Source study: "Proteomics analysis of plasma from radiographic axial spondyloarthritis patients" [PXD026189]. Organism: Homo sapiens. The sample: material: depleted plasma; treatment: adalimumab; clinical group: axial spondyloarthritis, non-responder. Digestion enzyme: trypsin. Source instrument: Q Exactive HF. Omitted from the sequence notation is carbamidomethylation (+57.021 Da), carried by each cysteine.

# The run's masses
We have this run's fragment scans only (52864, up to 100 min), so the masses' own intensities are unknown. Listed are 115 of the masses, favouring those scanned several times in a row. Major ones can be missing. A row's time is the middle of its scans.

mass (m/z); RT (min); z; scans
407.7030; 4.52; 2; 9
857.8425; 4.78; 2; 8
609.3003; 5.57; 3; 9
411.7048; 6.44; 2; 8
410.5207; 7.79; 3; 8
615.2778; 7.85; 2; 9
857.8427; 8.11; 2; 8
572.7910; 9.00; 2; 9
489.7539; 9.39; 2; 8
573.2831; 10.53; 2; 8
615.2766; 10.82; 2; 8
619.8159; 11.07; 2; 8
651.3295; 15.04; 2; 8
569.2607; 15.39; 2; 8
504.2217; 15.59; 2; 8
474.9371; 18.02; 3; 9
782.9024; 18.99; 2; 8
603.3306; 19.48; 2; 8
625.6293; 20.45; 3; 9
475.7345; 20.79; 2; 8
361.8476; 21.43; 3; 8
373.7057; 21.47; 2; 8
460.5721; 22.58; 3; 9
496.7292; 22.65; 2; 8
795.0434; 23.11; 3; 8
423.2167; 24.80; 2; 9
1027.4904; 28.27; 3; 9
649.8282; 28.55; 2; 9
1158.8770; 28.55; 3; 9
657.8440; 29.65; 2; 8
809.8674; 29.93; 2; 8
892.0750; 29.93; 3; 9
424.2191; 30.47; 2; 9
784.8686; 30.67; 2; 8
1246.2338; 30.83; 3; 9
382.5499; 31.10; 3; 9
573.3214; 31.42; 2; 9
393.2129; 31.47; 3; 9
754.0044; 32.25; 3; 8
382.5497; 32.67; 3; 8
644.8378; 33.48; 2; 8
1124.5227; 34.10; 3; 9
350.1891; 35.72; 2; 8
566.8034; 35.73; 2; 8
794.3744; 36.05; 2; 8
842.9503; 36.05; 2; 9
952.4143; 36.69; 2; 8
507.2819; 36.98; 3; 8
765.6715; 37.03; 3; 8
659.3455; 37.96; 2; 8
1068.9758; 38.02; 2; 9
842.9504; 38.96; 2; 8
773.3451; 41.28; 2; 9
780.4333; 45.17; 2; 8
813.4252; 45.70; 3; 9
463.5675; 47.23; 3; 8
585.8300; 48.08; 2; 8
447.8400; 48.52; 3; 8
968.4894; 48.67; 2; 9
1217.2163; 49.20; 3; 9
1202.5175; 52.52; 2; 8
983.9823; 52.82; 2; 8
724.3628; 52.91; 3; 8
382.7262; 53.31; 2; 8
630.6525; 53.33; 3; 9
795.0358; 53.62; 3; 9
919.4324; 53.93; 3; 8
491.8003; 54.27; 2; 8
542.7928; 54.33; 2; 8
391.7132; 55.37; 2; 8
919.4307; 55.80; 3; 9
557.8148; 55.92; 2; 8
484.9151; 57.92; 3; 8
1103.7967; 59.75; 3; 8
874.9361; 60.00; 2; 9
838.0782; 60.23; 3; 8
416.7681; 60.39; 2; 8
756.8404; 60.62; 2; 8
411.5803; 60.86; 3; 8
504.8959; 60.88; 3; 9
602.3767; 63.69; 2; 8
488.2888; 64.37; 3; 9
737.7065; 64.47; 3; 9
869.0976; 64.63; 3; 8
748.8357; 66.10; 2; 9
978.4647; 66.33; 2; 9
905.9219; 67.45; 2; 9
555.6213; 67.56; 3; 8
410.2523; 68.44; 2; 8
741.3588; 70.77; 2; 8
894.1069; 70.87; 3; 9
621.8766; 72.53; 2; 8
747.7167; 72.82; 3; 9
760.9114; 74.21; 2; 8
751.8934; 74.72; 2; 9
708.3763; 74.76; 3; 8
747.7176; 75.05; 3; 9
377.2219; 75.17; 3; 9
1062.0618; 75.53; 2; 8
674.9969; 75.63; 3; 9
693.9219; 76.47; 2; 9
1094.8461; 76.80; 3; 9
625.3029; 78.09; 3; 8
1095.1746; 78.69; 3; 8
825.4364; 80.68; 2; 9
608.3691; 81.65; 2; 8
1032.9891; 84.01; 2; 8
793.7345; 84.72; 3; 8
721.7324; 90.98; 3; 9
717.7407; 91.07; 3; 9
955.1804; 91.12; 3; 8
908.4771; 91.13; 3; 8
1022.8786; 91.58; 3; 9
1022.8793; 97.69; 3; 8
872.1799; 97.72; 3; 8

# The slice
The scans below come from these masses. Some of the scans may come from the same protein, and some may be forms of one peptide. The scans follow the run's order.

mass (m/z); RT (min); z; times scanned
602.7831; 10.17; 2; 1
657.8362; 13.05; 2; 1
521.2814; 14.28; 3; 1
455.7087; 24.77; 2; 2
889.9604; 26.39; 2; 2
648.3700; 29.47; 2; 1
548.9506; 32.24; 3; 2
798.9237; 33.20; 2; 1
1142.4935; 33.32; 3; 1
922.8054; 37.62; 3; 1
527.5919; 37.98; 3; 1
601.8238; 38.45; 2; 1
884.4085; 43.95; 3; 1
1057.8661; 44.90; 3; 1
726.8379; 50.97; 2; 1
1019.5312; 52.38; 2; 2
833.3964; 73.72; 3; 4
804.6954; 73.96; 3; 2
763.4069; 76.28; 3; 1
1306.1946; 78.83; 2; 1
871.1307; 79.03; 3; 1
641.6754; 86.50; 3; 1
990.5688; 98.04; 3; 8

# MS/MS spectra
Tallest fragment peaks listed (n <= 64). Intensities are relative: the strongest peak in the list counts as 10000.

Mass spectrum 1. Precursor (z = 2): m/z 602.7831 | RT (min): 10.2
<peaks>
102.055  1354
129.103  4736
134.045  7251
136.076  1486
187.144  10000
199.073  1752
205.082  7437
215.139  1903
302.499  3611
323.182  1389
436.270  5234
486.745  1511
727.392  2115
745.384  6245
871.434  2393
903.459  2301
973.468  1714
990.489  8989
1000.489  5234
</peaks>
Explained peaks: 134.045 is y1 +D, 205.082 is y2 +A, 323.182 is b3 +KGH, 436.270 is b4 +I, 727.392 is b6 +YQ, 871.434 is b8 +GS, 1000.489 is b9 +E, 102.055 is immonium E, 136.076 is immonium Y
Leading candidate: KGHIYQGSEAD
Conf.: very strong
Source protein: Complement C1q subcomponent subunit A (C1QA, P02745)

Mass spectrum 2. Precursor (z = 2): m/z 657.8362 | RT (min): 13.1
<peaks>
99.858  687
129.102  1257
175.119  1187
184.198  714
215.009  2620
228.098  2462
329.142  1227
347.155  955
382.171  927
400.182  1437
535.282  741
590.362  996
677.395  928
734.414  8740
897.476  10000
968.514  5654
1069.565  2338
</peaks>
Explained peaks: 175.119 is y1 +R, 590.362 is y5, 677.395 is y6 +S, 734.414 is y7 +G, 897.476 is y8 +Y, 968.514 is y9 +A, 1069.565 is y10 +T, 535.282 is y10 2+, 347.155 is b4, 228.098 is b3-H2O, 329.142 is b4-H2O, 400.182 is b5-H2O
Leading candidate: SSATAYGSTVSKR
Conf.: very strong
Source protein: Apolipoprotein B-100 (APOB, P04114)

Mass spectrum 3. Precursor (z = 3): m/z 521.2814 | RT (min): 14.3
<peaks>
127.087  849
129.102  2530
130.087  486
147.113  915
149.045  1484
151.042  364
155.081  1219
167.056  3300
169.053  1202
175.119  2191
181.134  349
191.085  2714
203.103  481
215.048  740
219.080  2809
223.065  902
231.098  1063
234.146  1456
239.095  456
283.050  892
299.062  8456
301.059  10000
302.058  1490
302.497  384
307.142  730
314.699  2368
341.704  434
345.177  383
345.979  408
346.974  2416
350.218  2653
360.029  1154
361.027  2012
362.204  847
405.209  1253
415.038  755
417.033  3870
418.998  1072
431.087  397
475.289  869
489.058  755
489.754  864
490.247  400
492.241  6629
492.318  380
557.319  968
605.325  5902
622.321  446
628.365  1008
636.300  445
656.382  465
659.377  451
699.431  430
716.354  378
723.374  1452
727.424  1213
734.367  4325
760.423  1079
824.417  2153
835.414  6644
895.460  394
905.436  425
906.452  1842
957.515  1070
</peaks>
Explained peaks: 175.119 is y1 +R, 405.209 is y3 +TE, 492.241 is y4 +S, 605.325 is y5 +I, 734.367 is y6 +E, 835.414 is y7 +T, 906.452 is y8 +A, 557.319 is b5, 656.382 is b6 +V, 727.424 is b7 +A, 957.515 is b9 +TE, 716.354 is y6-H2O
Leading candidate: TRKGNVATEISTER
Conf.: very strong
Source protein: Apolipoprotein B-100 (APOB, P04114)
Likely interfering peptide: M(+15.99)ATTM(+15.99)IQSK, 2+, precursor 521.75. Ions: 147.113 is y1, 219.080 is b2, 234.146 is y2, 362.204 is y3, 475.289 is y4, 622.321 is y5, 723.374 is y6, 824.417 is y7, 895.460 is y8

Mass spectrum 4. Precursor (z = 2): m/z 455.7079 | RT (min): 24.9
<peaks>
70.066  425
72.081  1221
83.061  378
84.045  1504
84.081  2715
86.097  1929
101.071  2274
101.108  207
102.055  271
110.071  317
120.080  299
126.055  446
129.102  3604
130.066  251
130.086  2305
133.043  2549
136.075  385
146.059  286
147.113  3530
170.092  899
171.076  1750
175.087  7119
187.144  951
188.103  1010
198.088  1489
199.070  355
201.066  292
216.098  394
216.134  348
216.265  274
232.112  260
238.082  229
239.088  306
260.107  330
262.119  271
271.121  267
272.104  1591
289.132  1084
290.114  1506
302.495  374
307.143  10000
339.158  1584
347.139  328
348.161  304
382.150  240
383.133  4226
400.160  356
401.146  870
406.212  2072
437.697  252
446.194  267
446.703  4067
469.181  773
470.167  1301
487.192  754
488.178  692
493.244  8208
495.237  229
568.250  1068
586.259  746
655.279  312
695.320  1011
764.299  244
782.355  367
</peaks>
Explained peaks: 147.113 is y1 +K, 307.143 is y2 +C, 406.212 is y3 +V, 493.244 is y4 +S, 695.320 is y5 +W(+15.99), 348.161 is y5 2+, 782.355 is y6 +S, 216.098 is b2 +QS, 764.299 is b6, 129.102 is y1-H2O, 130.086 is y1-NH3, 289.132 is y2-H2O, 290.114 is y2-NH3, 339.158 is y5-H2O 2+, 198.088 is b2-H2O, 199.070 is b2-NH3, 400.160 is b3-H2O, 401.146 is b3-NH3, 487.192 is b4-H2O, 488.178 is b4-NH3, 586.259 is b5-H2O, 101.071 is a1, 188.103 is a2, 446.703 is precursor-H2O 2+, 232.112 is int(VC-CO), 260.107 is int(VC), 347.139 is int(SVC), 72.081 is immonium V, 84.045 is immonium Q-NH3, 84.081 is immonium K-NH3, 101.108 is immonium K, 133.043 is immonium C(cam)
Leading candidate: QSW(+15.99)SVCK
Conf.: strong
Source protein: Apolipoprotein B-100 (APOB, P04114)

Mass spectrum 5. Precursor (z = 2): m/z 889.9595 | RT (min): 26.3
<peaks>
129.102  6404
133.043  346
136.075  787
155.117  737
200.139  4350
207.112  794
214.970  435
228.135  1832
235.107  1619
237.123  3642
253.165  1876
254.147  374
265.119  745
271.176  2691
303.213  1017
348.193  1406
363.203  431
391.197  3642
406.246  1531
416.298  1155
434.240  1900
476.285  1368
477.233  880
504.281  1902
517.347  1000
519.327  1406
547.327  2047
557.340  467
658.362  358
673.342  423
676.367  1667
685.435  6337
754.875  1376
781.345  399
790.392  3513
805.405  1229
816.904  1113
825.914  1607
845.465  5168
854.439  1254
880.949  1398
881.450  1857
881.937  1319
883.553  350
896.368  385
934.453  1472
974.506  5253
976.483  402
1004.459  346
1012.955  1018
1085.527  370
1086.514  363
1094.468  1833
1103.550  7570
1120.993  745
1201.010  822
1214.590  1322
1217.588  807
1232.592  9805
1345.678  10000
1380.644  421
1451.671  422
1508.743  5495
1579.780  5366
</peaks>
Explained peaks: 303.213 is y2 +RK, 416.298 is y3 +L, 517.347 is y4 +T, 685.435 is y6 +PA, 845.465 is y7 +C, 974.506 is y8 +E, 1103.550 is y9 +E, 1232.592 is y10 +E, 1345.678 is y11 +L, 673.342 is y11 2+, 1508.743 is y12 +Y, 754.875 is y12 2+, 1579.780 is y13 +A, 790.392 is y13 2+, 854.439 is y14 2+ +K, 200.139 is b2 +AK, 271.176 is b3 +A, 434.240 is b4 +Y, 547.327 is b5 +L, 676.367 is b6 +E, 805.405 is b7 +E, 934.453 is b8 +E, 816.904 is b14 2+, 129.102 is y1-H2O, 1086.514 is y9-NH3, 1214.590 is y10-H2O, 253.165 is b3-H2O, 254.147 is b3-NH3, 406.246 is a4, 519.327 is a5, 880.949 is precursor-H2O 2+, 881.450 is precursor-NH3 2+, 207.112 is int(AY-CO), 235.107 is int(AY), 348.193 is int(AYL), 363.203 is int(KAY), 476.285 is int(KAYL), 477.233 is int(AYLE), 133.043 is immonium C(cam), 136.075 is immonium Y
Leading candidate: AKAYLEEECPATLRK
Conf.: very strong
Source protein: Zinc-alpha-2-glycoprotein (AZGP1, P25311)

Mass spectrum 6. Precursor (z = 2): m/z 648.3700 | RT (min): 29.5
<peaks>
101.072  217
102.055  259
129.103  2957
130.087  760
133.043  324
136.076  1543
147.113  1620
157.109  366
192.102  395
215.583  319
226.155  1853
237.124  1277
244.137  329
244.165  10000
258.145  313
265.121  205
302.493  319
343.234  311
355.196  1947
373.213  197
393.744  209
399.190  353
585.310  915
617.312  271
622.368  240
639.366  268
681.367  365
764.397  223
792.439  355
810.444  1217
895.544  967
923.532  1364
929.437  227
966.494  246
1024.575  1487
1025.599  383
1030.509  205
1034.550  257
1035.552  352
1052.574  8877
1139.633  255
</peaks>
Explained peaks: 147.113 is y1 +K, 244.165 is y2 +P, 373.213 is y3 +Q(+0.98), 1139.633 is y11, 622.368 is b6, 810.444 is b8 +ST, 923.532 is b9 +I, 1052.574 is b10 +Q(+0.98), 129.103 is y1-H2O, 130.087 is y1-NH3, 226.155 is y2-H2O, 355.196 is y3-H2O, 1024.575 is y10-H2O, 792.439 is b8-H2O, 1035.552 is b10-NH3, 639.366 is precursor-H2O 2+
Leading candidate: RPASPISTIQ(+0.98)PK
Conf.: very strong
Source protein: Complement component C8 gamma chain (C8G, P07360)

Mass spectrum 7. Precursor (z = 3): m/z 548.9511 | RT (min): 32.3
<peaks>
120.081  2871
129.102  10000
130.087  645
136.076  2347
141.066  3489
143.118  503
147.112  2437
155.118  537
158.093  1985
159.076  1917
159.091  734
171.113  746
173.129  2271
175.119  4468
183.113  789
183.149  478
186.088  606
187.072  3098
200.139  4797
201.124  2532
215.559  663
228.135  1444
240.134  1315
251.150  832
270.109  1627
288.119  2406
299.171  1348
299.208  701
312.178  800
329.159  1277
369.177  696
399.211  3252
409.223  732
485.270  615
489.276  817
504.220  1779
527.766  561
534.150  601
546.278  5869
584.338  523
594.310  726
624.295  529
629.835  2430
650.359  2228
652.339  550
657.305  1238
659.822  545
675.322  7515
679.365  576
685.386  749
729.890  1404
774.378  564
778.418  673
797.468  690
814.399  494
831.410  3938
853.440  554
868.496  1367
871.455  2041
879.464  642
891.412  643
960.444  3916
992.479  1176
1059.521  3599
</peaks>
Explained peaks: 175.119 is y1 +R, 312.178 is y2 +H, 399.211 is y3 +S, 546.278 is y4 +F, 675.322 is y5 +E, 831.410 is y7 +GV, 1059.521 is y9 +VQ(+0.98), 594.310 is y10 2+ +K, 629.835 is y11 2+ +A, 679.365 is y12 2+ +V, 729.890 is y13 2+ +T, 187.072 is b2 +AD, 288.119 is b3 +T, 685.386 is b7, 871.455 is b9 +Q(+0.98)G, 158.093 is y1-NH3, 657.305 is y5-H2O, 329.159 is y5-H2O 2+, 270.109 is b3-H2O, 369.177 is b4-H2O, 853.440 is b9-H2O, 159.076 is a2, 143.118 is int(VA-CO), 171.113 is int(VA), 173.129 is int(TV-CO), 183.113 is int(TV-H2O), 200.139 is int(AK), 201.124 is int(TV), 299.208 is int(VAK), 120.081 is immonium F
Leading candidate: ADTVAKVQ(+0.98)GVEFSHR
Conf.: very strong
Source protein: Apolipoprotein B-100 (APOB, P04114)

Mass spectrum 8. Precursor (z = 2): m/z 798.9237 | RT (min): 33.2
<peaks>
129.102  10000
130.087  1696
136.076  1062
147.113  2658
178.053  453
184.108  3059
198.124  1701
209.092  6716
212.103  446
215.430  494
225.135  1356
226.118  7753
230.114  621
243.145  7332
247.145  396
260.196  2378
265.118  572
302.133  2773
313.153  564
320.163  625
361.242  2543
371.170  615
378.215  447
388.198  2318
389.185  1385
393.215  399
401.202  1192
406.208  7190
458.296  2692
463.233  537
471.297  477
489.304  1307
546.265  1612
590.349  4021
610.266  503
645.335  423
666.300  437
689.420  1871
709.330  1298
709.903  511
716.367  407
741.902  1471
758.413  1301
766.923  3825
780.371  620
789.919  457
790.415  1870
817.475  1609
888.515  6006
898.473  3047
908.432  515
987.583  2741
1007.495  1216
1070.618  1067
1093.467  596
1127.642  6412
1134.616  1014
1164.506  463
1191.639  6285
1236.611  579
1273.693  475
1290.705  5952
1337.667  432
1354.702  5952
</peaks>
Explained peaks: 147.113 is y1 +K, 260.196 is y2 +L, 361.242 is y3 +T, 489.304 is y4 +Q, 590.349 is y5 +T, 689.420 is y6 +V, 817.475 is y7 +Q, 888.515 is y8 +A, 987.583 is y9 +V, 1134.616 is y10 +M(+15.99), 1191.639 is y11 +G, 1354.702 is y12 +Y, 741.902 is y13 2+ +K, 243.145 is b2 +NK, 406.208 is b3 +Y, 463.233 is b4 +G, 610.266 is b5 +M(+15.99), 709.330 is b6 +V, 780.371 is b7 +A, 908.432 is b8 +Q, 1007.495 is b9 +V, 1236.611 is b11 +TQ, 129.102 is y1-H2O, 130.087 is y1-NH3, 471.297 is y4-H2O, 1070.618 is y10-CH4SO, 1127.642 is y11-CH4SO, 1290.705 is y12-CH4SO, 709.903 is y13-CH4SO 2+, 225.135 is b2-H2O, 226.118 is b2-NH3, 388.198 is b3-H2O, 389.185 is b3-NH3, 645.335 is b6-CH4SO, 716.367 is b7-CH4SO, 546.265 is b10-NH3 2+, 378.215 is a3, 766.923 is precursor-CH4SO 2+, 789.919 is precursor-H2O 2+, 790.415 is precursor-NH3 2+, 212.103 is int(TQ-H2O), 230.114 is int(TQ), 136.076 is immonium Y
Leading candidate: NKYGM(+15.99)VAQVTQTLK
Conf.: very strong
Source protein: Apolipoprotein B-100 (APOB, P04114)

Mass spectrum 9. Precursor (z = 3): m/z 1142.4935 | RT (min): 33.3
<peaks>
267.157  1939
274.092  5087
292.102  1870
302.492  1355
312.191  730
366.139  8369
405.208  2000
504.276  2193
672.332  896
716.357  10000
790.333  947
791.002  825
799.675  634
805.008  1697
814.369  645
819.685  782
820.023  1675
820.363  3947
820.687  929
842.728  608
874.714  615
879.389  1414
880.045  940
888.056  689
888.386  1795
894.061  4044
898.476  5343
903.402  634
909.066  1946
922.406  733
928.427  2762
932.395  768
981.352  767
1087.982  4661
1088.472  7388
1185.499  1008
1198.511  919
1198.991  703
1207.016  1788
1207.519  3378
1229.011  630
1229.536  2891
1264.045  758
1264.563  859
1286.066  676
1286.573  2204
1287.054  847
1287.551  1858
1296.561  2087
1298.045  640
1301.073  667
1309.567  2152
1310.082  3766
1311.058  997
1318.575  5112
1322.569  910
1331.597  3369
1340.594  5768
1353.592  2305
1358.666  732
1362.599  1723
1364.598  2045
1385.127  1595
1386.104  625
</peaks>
Explained peaks: none
Leading candidate: unassigned

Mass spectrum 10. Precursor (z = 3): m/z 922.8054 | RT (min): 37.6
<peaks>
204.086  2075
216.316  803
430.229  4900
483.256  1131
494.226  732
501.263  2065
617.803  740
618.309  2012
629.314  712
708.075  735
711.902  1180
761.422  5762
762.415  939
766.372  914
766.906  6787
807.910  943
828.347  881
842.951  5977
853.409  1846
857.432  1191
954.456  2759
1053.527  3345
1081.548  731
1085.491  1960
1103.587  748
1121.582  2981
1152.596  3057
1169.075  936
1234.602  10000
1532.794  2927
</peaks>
Explained peaks: 430.229 is y4, 501.263 is y5 +A, 629.314 is y6 +Q, 766.372 is y7 +H, 853.409 is y8 +S, 954.456 is y9 +T, 1053.527 is y10 +V, 1152.596 is y11 +V, 1532.794 is y15, 766.906 is y15 2+, 494.226 is b4, 1234.602 is b10, 617.803 is b10 2+, 807.910 is b14 2+, 857.432 is b15 2+ +V, 1169.075 is b21 2+, 483.256 is y5-H2O
Leading candidate: YSKN(+0.98)ILDRQDPPSVVVTSHQAPGEK
Conf.: moderate
Competing matches: YSKNILDRQ(+0.98)DPPSVVVTSHQAPGEK [very weak]
Source protein: Zinc-alpha-2-glycoprotein (AZGP1, P25311)

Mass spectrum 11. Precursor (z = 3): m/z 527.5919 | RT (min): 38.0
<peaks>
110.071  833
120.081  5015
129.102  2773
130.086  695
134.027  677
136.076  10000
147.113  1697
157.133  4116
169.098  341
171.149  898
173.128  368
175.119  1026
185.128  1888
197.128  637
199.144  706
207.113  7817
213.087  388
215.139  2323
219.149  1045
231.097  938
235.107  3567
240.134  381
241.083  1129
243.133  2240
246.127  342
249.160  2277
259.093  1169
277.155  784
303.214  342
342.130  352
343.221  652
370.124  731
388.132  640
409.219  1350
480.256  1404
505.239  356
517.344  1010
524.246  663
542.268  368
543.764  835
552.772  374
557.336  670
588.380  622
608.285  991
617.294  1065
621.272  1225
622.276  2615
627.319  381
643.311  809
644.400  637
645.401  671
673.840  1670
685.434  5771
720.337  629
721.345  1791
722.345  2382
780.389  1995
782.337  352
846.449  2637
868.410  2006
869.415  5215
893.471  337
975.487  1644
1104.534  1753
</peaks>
Explained peaks: none
Leading candidate: no confident match

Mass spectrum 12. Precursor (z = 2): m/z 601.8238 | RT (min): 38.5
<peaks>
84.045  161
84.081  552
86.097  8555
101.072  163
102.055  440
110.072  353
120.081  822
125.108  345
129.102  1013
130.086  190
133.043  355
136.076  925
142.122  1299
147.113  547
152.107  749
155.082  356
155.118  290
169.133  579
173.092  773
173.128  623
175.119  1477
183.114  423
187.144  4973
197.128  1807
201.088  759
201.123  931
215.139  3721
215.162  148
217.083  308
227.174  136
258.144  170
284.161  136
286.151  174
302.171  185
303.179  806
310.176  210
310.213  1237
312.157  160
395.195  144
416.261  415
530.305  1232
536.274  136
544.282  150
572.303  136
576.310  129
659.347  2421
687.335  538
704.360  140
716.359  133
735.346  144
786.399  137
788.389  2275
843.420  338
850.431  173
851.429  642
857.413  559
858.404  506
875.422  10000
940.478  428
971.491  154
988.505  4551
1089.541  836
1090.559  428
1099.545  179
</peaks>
Explained peaks: 175.119 is y1 +R, 303.179 is y2 +Q, 416.261 is y3 +I, 530.305 is y4 +N, 659.347 is y5 +Q(+0.98), 788.389 is y6 +E, 875.422 is y7 +S, 988.505 is y8 +I, 215.139 is b2 +LT, 286.151 is y2-NH3, 857.413 is y7-H2O, 536.274 is y9-H2O 2+, 197.128 is b2-H2O, 310.213 is b3-H2O, 187.144 is a2, 173.128 is int(IS-CO), 183.114 is int(IS-H2O), 201.123 is int(IS), 217.083 is int(SE), 284.161 is int(TIS-H2O), 302.171 is int(TIS), 84.045 is immonium E-H2O, 86.097 is immonium L/I, 101.072 is immonium Q, 102.055 is immonium E
Leading candidate: LTISEQ(+0.98)NIQR
Conf.: very strong
Source protein: Apolipoprotein B-100 (APOB, P04114)

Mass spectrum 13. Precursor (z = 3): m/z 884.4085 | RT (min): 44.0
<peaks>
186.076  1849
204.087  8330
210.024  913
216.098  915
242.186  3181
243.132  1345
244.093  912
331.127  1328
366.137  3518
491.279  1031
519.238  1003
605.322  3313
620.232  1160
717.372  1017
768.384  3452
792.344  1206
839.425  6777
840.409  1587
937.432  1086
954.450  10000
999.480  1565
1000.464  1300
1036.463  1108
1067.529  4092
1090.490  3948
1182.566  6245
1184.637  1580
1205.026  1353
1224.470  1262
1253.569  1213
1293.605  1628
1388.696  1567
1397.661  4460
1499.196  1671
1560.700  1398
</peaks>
Explained peaks: 491.279 is y4, 605.322 is y5 +N, 768.384 is y6 +Y, 839.425 is y7 +A, 954.450 is y8 +D, 1067.529 is y9 +L, 1182.566 is y10 +D, 1397.661 is y12 +SQ, 1560.700 is y13 +Y, 1090.490 is y18 2+, 1205.026 is y20 2+ +TQ, 242.186 is b2 +LK, 1253.569 is b10, 792.344 is b13 2+ +SQD, 937.432 is y8-NH3, 1293.605 is y11-NH3, 216.098 is int(SQ), 244.093 is int(NE)
Leading candidate: LKTQFN(+0.98)NNEYSQDLDAYNTKDK selected as M+1
Conf.: moderate
Competing matches: LKTQ(+0.98)FNNNEYSQDLDAYNTKDK selected as M+1 [very weak]
Source protein: Apolipoprotein B-100 (APOB, P04114)

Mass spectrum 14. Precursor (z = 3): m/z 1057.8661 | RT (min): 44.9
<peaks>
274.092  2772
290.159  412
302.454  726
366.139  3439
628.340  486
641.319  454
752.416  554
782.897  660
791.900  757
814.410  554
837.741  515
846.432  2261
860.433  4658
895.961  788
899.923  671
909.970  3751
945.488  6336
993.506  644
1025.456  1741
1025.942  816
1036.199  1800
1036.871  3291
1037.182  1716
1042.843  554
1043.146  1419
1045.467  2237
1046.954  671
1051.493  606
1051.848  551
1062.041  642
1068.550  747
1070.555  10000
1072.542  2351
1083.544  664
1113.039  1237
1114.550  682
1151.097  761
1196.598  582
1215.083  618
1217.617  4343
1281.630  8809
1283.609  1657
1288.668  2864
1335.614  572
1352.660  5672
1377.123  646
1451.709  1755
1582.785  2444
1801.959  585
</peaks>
Explained peaks: 1281.630 is y12, 641.319 is y12 2+, 1352.660 is y13 +A, 1451.709 is y14 +V, 1196.598 is b10, 1582.785 is b14, 791.900 is b14 2+, 860.433 is b15 2+ +H, 909.970 is b16 2+ +V, 945.488 is b17 2+ +A, 1288.668 is y13-CH4SO, 1335.614 is y13-NH3, 782.897 is b14-H2O 2+, 1036.199 is precursor-CH4SO 3+, 1051.848 is precursor-NH3 3+
Leading candidate: FLQEQGHRAEATTLHVAPQGTAM(+15.99)AVSTFR selected as M+1
Conf.: weak
Source protein: Complement component C8 gamma chain (C8G, P07360), if the peptide is right

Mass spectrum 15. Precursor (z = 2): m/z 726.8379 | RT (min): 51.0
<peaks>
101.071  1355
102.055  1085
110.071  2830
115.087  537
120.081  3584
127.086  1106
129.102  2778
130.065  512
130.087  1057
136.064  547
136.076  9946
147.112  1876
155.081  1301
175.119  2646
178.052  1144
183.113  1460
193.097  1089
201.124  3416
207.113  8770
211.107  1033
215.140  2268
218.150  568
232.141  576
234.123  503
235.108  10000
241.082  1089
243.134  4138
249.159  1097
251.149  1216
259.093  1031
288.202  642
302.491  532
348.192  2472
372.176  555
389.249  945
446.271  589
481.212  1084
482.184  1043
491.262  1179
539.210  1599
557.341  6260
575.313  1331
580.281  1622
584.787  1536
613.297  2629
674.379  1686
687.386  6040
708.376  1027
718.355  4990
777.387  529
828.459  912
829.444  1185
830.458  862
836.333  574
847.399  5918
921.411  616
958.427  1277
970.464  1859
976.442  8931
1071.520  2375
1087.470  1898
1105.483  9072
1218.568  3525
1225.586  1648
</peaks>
Explained peaks: none
Leading candidate: not identified

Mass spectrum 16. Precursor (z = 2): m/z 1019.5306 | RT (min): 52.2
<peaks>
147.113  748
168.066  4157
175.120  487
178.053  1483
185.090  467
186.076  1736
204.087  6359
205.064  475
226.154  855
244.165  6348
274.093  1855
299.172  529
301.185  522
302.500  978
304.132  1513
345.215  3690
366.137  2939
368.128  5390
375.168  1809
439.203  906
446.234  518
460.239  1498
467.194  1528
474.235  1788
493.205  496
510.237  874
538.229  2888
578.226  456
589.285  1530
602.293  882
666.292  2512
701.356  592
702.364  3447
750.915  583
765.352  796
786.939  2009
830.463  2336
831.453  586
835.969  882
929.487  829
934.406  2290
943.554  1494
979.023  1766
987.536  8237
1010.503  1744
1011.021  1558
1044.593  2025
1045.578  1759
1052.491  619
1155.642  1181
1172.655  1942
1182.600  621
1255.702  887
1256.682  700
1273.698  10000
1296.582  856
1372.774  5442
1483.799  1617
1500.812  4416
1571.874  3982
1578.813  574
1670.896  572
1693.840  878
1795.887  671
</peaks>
Explained peaks: 147.113 is y1 +K, 244.165 is y2 +P, 345.215 is y3 +T, 460.239 is y4 +D, 589.285 is y5 +E, 702.364 is y6 +L, 830.463 is y7 +K, 943.554 is y8 +L, 1044.593 is y9 +T, 1172.655 is y10 +Q, 1273.698 is y11 +T, 1372.774 is y12 +V, 1500.812 is y13 +Q, 750.915 is y13 2+, 1571.874 is y14 +A, 835.969 is y15 2+ +V, 368.128 is b3 +YGM(+15.99), 467.194 is b4 +V, 538.229 is b5 +A, 666.292 is b6 +Q, 765.352 is b7 +V, 1578.813 is b14, 1693.840 is b15 +D, 226.154 is y2-H2O, 1155.642 is y10-NH3, 1255.702 is y11-H2O, 1256.682 is y11-NH3, 1483.799 is y13-NH3, 929.487 is y17-NH3 2+, 474.235 is b5-CH4SO, 602.293 is b6-CH4SO, 439.203 is a4, 510.237 is a5, 987.536 is precursor-CH4SO 2+, 1011.021 is precursor-NH3 2+, 205.064 is int(GM(+15.99)), 299.172 is int(VAQ), 304.132 is int(GM(+15.99)V), 375.168 is int(GM(+15.99)VA)
Leading candidate: YGM(+15.99)VAQVTQTLKLEDTPK
Conf.: very strong
Source protein: Apolipoprotein B-100 (APOB, P04114)

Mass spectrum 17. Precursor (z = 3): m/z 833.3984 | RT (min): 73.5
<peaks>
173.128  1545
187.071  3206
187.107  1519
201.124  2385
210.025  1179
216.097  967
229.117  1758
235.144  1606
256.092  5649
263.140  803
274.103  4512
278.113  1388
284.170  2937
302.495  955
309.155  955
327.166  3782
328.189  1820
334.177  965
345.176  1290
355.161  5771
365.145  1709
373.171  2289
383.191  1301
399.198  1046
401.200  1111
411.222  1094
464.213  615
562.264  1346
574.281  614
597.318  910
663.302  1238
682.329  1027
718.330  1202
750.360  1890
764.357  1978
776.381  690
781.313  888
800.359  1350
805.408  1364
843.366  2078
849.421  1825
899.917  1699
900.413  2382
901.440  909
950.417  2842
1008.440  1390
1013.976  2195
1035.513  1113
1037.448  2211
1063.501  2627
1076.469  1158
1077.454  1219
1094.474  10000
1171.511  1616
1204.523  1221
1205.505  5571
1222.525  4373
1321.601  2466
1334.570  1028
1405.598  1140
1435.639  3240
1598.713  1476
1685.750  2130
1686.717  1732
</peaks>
Explained peaks: 284.170 is y2 +HK, 399.198 is y3 +D, 562.264 is y4 +Y, 663.302 is y5 +T, 764.357 is y6 +T, 950.417 is y8 +GE, 1037.448 is y9 +S, 1094.474 is y10 +G, 1222.525 is y11 +Q, 1321.601 is y12 +V, 1435.639 is y13 +N, 718.330 is y13 2+, 1598.713 is y14 +Y, 1685.750 is y15 +S, 843.366 is y15 2+, 899.917 is y16 2+ +L, 1013.976 is y18 2+ +DL, 1063.501 is y19 2+ +V, 187.071 is b2 +AD, 274.103 is b3 +S, 373.171 is b4 +V, 1076.469 is y10-H2O, 1077.454 is y10-NH3, 1204.523 is y11-H2O, 1205.505 is y11-NH3, 256.092 is b3-H2O, 355.161 is b4-H2O, 682.329 is b7-H2O, 345.176 is a4, 173.128 is int(LS-CO), 187.107 is int(SV), 201.124 is int(LS), 229.117 is int(DL), 278.113 is int(YN), 328.189 is int(VDL), 365.145 is int(SYN), 401.200 is int(DSVV), 464.213 is int(SYNV), 900.413 is y16 2+ M+1
Leading candidate: ADSVVDLLSYNVQGSGETTYDHK
Conf.: very strong
Source protein: Apolipoprotein B-100 (APOB, P04114)

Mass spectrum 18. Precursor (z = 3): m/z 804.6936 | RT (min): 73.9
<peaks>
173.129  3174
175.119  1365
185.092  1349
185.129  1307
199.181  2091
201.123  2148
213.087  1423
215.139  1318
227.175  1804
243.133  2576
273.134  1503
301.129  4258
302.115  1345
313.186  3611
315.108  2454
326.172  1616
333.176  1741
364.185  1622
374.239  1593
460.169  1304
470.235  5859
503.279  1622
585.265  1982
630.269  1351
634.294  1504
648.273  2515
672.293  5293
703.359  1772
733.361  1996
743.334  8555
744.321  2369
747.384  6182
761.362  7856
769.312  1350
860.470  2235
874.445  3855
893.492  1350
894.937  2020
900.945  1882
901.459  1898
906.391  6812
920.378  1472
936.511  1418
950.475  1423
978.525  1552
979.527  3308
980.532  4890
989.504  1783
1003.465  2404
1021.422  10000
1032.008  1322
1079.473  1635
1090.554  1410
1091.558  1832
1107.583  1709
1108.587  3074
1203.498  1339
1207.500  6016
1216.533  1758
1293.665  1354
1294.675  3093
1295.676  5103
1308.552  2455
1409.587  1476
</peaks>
Explained peaks: none
Leading candidate: no peptide assigned

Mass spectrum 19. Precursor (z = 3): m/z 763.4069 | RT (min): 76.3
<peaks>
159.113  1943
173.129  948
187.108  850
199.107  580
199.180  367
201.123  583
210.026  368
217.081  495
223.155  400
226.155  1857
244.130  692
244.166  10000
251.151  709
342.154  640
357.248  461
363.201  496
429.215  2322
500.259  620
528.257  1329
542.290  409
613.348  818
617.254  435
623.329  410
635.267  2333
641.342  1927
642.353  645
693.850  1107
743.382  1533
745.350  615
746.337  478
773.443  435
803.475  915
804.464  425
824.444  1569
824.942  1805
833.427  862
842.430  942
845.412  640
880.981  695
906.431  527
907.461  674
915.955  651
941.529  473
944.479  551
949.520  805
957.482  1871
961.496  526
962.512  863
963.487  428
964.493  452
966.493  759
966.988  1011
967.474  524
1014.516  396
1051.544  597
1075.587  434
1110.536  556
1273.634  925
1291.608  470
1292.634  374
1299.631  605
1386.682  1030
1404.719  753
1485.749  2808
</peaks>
Explained peaks: 244.166 is y2 +PK, 357.248 is y3 +I, 803.475 is y7, 824.444 is y14 2+, 880.981 is y15 2+ +L, 949.520 is y16 2+ +H, 1051.544 is y18 2+ +GF, 187.108 is b2 +SV, 244.130 is b3 +G, 528.257 is b5 +FH, 641.342 is b6 +L, 1386.682 is b12, 693.850 is b12 2+, 1485.749 is b13 +V, 743.382 is b13 2+, 842.430 is b15 2+ +PT, 915.955 is b16 2+ +F, 966.493 is b17 2+ +T, 226.155 is y2-H2O, 623.329 is b6-H2O, 964.493 is b9-NH3, 833.427 is b15-H2O 2+, 907.461 is b16-NH3 2+, 957.482 is b17-H2O 2+, 1014.516 is b18-NH3 2+, 159.113 is a2, 500.259 is a5, 613.348 is a6, 199.107 is int(PT), 223.155 is int(HL-CO), 251.151 is int(HL), 342.154 is int(GFH), 824.942 is y14 2+ M+1, 966.988 is b17 2+ M+1
Leading candidate: SVGFHLPSREFQ(+0.98)VPTFTIPK
Conf.: strong
Source protein: Apolipoprotein B-100 (APOB, P04114)

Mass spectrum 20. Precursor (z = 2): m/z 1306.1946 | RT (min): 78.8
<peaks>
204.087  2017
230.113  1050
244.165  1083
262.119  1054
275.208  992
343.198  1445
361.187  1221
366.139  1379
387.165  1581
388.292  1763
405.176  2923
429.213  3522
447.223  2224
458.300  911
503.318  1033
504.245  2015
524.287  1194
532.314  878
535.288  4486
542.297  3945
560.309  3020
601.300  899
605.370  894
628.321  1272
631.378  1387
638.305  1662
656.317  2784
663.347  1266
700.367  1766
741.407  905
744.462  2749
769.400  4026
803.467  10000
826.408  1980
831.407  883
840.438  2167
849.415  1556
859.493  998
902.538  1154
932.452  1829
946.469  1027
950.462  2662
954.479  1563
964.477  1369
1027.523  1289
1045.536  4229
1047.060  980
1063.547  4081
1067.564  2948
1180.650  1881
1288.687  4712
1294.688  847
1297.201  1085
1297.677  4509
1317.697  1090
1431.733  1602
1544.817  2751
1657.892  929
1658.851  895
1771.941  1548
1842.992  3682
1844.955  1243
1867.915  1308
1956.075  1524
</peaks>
Explained peaks: 275.208 is y2 +KK, 388.292 is y3 +L, 503.318 is y4 +D, 631.378 is y5 +Q, 744.462 is y6 +I, 859.493 is y7 +D, 1317.697 is y11, 1431.733 is y12 +N, 1544.817 is y13 +L, 1657.892 is y14 +I, 1771.941 is y15 +N, 1842.992 is y16 +A, 1956.075 is y17 +I, 1047.060 is y18 2+ +H, 262.119 is b2 +NF, 361.187 is b3 +V, 656.317 is b6 +ASH, 769.400 is b7 +I, 840.438 is b8 +A, 954.479 is b9 +N, 1067.564 is b10 +I, 1180.650 is b11 +L, 1294.688 is b12 +N, 1867.915 is b17, 638.305 is b6-H2O, 628.321 is a6, 741.407 is a7, 1297.677 is precursor-NH3 2+
Leading candidate: NFVASHIANILNSEELDIQDLKK
Conf.: very strong
Source protein: Apolipoprotein B-100 (APOB, P04114)

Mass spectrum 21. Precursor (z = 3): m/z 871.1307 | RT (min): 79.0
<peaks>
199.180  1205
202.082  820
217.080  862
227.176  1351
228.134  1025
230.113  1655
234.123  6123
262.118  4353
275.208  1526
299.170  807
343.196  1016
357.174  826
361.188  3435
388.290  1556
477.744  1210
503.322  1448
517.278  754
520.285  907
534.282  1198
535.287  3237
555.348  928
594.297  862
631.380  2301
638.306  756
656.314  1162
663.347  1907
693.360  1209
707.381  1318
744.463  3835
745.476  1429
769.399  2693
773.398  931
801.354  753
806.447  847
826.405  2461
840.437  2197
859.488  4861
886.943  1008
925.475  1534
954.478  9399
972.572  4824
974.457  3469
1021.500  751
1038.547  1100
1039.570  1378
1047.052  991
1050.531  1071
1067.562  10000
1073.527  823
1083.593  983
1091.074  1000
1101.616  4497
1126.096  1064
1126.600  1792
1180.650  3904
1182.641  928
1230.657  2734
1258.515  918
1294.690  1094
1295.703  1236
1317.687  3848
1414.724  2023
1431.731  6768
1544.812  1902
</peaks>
Same neutral mass as scan 20, in a different charge state and at about the same time. The peaks in common include scan 20's y3, y4, y5, y6, y7, y11, y12 and y13.
Explained peaks: 275.208 is y2 +KK, 388.290 is y3 +L, 503.322 is y4 +D, 631.380 is y5 +Q, 744.463 is y6 +I, 859.488 is y7 +D, 972.572 is y8 +L, 1101.616 is y9 +E, 1230.657 is y10 +E, 1317.687 is y11 +S, 1431.731 is y12 +N, 1544.812 is y13 +L, 1126.096 is y20 2+, 262.118 is b2 +NF, 361.188 is b3 +V, 656.314 is b6 +ASH, 769.399 is b7 +I, 840.437 is b8 +A, 954.478 is b9 +N, 477.744 is b9 2+, 1067.562 is b10 +I, 534.282 is b10 2+, 1180.650 is b11 +L, 1294.690 is b12 +N, 1083.593 is y9-H2O, 1038.547 is y18-NH3 2+, 638.306 is b6-H2O, 1050.531 is b10-NH3, 234.123 is a2, 1039.570 is a10, 199.180 is int(IL-CO), 202.082 is int(NS), 217.080 is int(SE), 227.176 is int(IL), 228.134 is int(NI), 299.170 is int(IAN), 357.174 is int(DIQ), 1126.600 is y20 2+ M+1, 1295.703 is b12 M+1
Leading candidate: NFVASHIANILNSEELDIQDLKK
Conf.: very strong
Source protein: Apolipoprotein B-100 (APOB, P04114)

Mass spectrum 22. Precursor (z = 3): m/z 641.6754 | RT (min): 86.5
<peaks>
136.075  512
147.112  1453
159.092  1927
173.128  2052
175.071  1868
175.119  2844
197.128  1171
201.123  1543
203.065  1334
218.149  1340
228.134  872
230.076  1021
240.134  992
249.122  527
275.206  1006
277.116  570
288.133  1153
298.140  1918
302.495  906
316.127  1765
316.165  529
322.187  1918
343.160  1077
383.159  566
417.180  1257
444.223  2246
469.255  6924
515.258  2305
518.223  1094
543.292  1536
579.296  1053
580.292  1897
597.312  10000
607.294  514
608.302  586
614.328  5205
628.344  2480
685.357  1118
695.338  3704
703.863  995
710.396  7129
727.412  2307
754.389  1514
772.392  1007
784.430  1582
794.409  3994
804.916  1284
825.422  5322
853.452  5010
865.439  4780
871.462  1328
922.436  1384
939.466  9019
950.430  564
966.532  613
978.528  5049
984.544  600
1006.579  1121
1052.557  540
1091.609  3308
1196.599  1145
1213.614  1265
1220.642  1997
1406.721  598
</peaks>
Explained peaks: 175.119 is y1 +R, 322.187 is y2 +F, 469.255 is y3 +F, 597.312 is y4 +Q, 710.396 is y5 +L, 825.422 is y6 +D, 939.466 is y7 +N, 1052.557 is y8 +L, 1196.599 is y10 +GS, 197.128 is b2 +VP, 543.292 is b5 +AFQ, 614.328 is b6 +A, 727.412 is b7 +L, 784.430 is b8 +G, 871.462 is b9 +S, 984.544 is b10 +L, 1213.614 is b12 +ND, 580.292 is y4-NH3, 922.436 is y7-NH3, 853.452 is b9-H2O, 966.532 is b10-H2O, 173.128 is int(SL-CO), 201.123 is int(SL), 228.134 is int(LN), 230.076 is int(ND), 316.165 is int(PAF), 343.160 is int(LND), 444.223 is int(PAFQ), 515.258 is int(PAFQA), 628.344 is int(PAFQAL)
Leading candidate: VPAFQALGSLNDLQFFR
Conf.: very strong
Source protein: Zinc-alpha-2-glycoprotein (AZGP1, P25311)

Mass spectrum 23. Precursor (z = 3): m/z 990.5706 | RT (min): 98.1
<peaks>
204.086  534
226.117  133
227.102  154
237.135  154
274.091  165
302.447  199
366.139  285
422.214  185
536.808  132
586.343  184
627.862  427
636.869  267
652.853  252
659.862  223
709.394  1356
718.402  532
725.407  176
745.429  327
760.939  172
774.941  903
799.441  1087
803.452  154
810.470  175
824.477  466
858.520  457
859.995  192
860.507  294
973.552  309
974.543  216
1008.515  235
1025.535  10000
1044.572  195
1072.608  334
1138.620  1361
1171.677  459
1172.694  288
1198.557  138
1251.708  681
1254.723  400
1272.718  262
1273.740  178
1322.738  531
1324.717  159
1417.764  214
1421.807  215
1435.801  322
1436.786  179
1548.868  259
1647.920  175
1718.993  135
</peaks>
Explained peaks: 799.441 is y7, 1025.535 is y9 +PE, 1138.620 is y10 +I, 1251.708 is y11 +L, 1322.738 is y12 +A, 1421.807 is y13 +V, 237.135 is b2 +VH, 422.214 is b4 +AN, 745.429 is b7 +PLL, 858.520 is b8 +I, 973.552 is b9 +D, 1072.608 is b10 +V, 536.808 is b10 2+, 1171.677 is b11 +V, 586.343 is b11 2+, 1272.718 is b12 +T, 636.869 is b12 2+, 1435.801 is b13 +Y, 718.402 is b13 2+, 1548.868 is b14 +L, 774.941 is b14 2+, 1647.920 is b15 +V, 824.477 is b15 2+, 1718.993 is b16 +A, 859.995 is b16 2+, 1008.515 is y9-NH3, 1254.723 is b12-H2O, 627.862 is b12-H2O 2+, 1417.764 is b13-H2O, 709.394 is b13-H2O 2+, 227.102 is int(PE)
Leading candidate: VHANPLLIDVVTYLVALIPEPSAQQLR
Conf.: very strong
Source protein: Apolipoprotein B-100 (APOB, P04114)

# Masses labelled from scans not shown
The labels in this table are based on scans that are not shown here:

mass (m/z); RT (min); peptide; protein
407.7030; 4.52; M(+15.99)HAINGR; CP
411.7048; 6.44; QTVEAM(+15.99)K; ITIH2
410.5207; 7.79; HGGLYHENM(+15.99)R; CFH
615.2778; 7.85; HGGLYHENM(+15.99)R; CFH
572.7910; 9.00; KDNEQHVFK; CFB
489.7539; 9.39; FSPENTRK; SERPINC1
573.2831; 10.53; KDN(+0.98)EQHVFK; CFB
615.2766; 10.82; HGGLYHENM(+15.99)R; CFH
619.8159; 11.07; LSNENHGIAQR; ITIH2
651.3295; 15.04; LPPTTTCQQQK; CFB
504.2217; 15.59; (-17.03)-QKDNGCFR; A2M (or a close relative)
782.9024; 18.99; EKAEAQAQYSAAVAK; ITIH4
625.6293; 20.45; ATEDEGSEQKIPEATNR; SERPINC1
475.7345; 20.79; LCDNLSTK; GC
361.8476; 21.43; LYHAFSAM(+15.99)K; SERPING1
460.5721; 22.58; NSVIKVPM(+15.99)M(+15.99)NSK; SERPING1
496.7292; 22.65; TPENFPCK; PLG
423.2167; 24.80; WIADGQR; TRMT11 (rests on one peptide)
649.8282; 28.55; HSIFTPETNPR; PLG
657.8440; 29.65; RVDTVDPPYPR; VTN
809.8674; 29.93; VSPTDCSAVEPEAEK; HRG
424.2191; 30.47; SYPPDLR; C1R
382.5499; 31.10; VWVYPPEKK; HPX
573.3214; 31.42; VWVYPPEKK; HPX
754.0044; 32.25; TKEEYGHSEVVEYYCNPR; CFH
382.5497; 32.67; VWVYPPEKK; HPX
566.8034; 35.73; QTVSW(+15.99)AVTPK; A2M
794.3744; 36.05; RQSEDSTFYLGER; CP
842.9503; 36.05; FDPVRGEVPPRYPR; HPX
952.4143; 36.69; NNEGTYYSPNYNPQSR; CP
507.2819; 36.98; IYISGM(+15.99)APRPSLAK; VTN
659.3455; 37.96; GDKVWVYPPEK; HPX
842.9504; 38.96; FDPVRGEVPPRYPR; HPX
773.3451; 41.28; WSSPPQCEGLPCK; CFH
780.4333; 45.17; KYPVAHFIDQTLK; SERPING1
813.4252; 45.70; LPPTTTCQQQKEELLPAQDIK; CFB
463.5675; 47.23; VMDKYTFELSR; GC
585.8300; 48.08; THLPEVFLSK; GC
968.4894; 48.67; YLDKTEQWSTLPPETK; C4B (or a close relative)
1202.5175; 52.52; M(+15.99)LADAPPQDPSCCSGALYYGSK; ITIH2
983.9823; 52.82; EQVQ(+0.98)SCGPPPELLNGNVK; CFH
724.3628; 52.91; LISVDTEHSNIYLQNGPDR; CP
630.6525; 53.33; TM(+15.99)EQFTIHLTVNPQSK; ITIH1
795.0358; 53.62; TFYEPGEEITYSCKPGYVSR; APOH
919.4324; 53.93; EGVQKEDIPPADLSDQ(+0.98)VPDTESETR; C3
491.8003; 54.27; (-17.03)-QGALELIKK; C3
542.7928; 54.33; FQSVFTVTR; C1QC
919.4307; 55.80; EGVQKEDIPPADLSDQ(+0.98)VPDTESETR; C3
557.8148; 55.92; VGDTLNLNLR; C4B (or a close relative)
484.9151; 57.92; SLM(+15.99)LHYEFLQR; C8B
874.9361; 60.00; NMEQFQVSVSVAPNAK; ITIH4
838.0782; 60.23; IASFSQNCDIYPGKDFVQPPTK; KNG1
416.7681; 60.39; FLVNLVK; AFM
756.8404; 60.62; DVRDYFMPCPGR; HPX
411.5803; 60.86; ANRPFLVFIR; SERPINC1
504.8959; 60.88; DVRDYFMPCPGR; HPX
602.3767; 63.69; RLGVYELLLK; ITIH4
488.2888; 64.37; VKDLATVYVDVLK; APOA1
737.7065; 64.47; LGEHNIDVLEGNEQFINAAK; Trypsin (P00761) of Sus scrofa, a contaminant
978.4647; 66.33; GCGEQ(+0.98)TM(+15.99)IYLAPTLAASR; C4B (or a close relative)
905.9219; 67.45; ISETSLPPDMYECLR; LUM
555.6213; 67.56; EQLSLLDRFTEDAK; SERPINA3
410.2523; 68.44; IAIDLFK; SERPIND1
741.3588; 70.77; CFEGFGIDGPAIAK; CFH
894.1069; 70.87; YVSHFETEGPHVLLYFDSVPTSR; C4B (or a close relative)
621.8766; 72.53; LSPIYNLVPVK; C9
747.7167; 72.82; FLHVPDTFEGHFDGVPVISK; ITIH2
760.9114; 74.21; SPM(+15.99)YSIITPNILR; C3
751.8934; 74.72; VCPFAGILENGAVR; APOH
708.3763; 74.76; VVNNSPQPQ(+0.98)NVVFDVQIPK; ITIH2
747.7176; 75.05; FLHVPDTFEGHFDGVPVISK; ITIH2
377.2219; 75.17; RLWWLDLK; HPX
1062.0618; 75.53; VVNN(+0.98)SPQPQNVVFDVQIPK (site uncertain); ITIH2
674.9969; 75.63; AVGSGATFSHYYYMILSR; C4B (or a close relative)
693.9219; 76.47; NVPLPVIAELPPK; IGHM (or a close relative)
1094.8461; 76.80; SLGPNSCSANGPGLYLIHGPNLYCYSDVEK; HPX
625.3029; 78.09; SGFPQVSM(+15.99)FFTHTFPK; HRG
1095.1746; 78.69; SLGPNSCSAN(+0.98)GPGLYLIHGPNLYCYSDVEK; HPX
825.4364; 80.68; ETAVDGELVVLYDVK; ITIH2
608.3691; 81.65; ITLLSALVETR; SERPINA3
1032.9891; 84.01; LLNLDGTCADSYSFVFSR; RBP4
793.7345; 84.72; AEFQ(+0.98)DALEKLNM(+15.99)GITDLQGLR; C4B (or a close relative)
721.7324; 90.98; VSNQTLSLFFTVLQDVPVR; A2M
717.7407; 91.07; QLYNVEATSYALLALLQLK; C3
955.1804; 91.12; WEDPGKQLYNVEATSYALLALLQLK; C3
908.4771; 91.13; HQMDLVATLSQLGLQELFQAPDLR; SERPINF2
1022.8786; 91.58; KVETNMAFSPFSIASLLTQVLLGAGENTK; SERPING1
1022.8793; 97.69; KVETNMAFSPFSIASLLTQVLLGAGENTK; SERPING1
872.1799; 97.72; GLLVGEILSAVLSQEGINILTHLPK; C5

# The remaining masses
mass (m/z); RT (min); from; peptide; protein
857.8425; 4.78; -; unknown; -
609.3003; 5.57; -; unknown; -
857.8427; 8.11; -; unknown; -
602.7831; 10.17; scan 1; KGHIYQGSEAD; C1QA
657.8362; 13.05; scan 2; SSATAYGSTVSKR; APOB
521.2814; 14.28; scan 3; TRKGNVATEISTER; APOB
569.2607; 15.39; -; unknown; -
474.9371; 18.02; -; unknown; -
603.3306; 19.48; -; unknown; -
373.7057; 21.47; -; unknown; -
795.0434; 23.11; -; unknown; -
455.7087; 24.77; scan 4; QSW(+15.99)SVCK; APOB
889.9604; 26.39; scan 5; AKAYLEEECPATLRK; AZGP1
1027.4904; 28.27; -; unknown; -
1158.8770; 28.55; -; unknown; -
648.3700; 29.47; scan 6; RPASPISTIQ(+0.98)PK; C8G
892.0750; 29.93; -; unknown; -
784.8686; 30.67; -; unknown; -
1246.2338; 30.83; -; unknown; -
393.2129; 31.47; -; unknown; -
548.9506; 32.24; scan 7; ADTVAKVQ(+0.98)GVEFSHR; APOB
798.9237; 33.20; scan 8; NKYGM(+15.99)VAQVTQTLK; APOB
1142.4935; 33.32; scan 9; unknown; -
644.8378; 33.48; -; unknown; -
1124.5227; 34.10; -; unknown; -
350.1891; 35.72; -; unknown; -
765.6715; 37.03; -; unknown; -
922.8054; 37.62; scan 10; YSKN(+0.98)ILDRQDPPSVVVTSHQAPGEK (site uncertain); AZGP1
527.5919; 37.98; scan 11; unknown; -
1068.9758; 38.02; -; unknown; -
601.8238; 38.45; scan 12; LTISEQ(+0.98)NIQR; APOB
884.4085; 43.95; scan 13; LKTQFN(+0.98)NNEYSQDLDAYNTKDK selected as M+1 (uncertain); APOB
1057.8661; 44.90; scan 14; FLQEQGHRAEATTLHVAPQGTAM(+15.99)AVSTFR selected as M+1 (uncertain); C8G, if the peptide is right
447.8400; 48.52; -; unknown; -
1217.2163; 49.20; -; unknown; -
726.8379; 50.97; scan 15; unknown; -
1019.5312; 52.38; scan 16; YGM(+15.99)VAQVTQTLKLEDTPK; APOB
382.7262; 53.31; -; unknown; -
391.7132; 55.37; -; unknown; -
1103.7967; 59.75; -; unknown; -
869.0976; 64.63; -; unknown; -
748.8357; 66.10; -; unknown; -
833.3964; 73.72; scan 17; ADSVVDLLSYNVQGSGETTYDHK; APOB
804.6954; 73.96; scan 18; unknown; -
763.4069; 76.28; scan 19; SVGFHLPSREFQ(+0.98)VPTFTIPK; APOB
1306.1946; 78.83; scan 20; NFVASHIANILNSEELDIQDLKK; APOB
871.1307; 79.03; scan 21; NFVASHIANILNSEELDIQDLKK; APOB
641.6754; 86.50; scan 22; VPAFQALGSLNDLQFFR; AZGP1
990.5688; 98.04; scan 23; VHANPLLIDVVTYLVALIPEPSAQQLR; APOB

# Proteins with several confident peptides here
- Scans 2, 3, 4, 7, 8, 12, 13, 16, 17, 19, 20, 21 and 23: 12 peptides of Apolipoprotein B-100 (APOB, P04114). These scans cover residues 194-207, 274-293, 335-344, 401-427, 591-613, 961-967, 1152-1164, 1325-1344, 1393-1415, 1853-1867 and 1983-2004 of its 4563 residues.
- Scans 5, 10 and 22: 3 peptides of Zinc-alpha-2-glycoprotein (AZGP1, P25311). These scans cover residues 44-60, 178-192 and 196-220 of its 298 residues.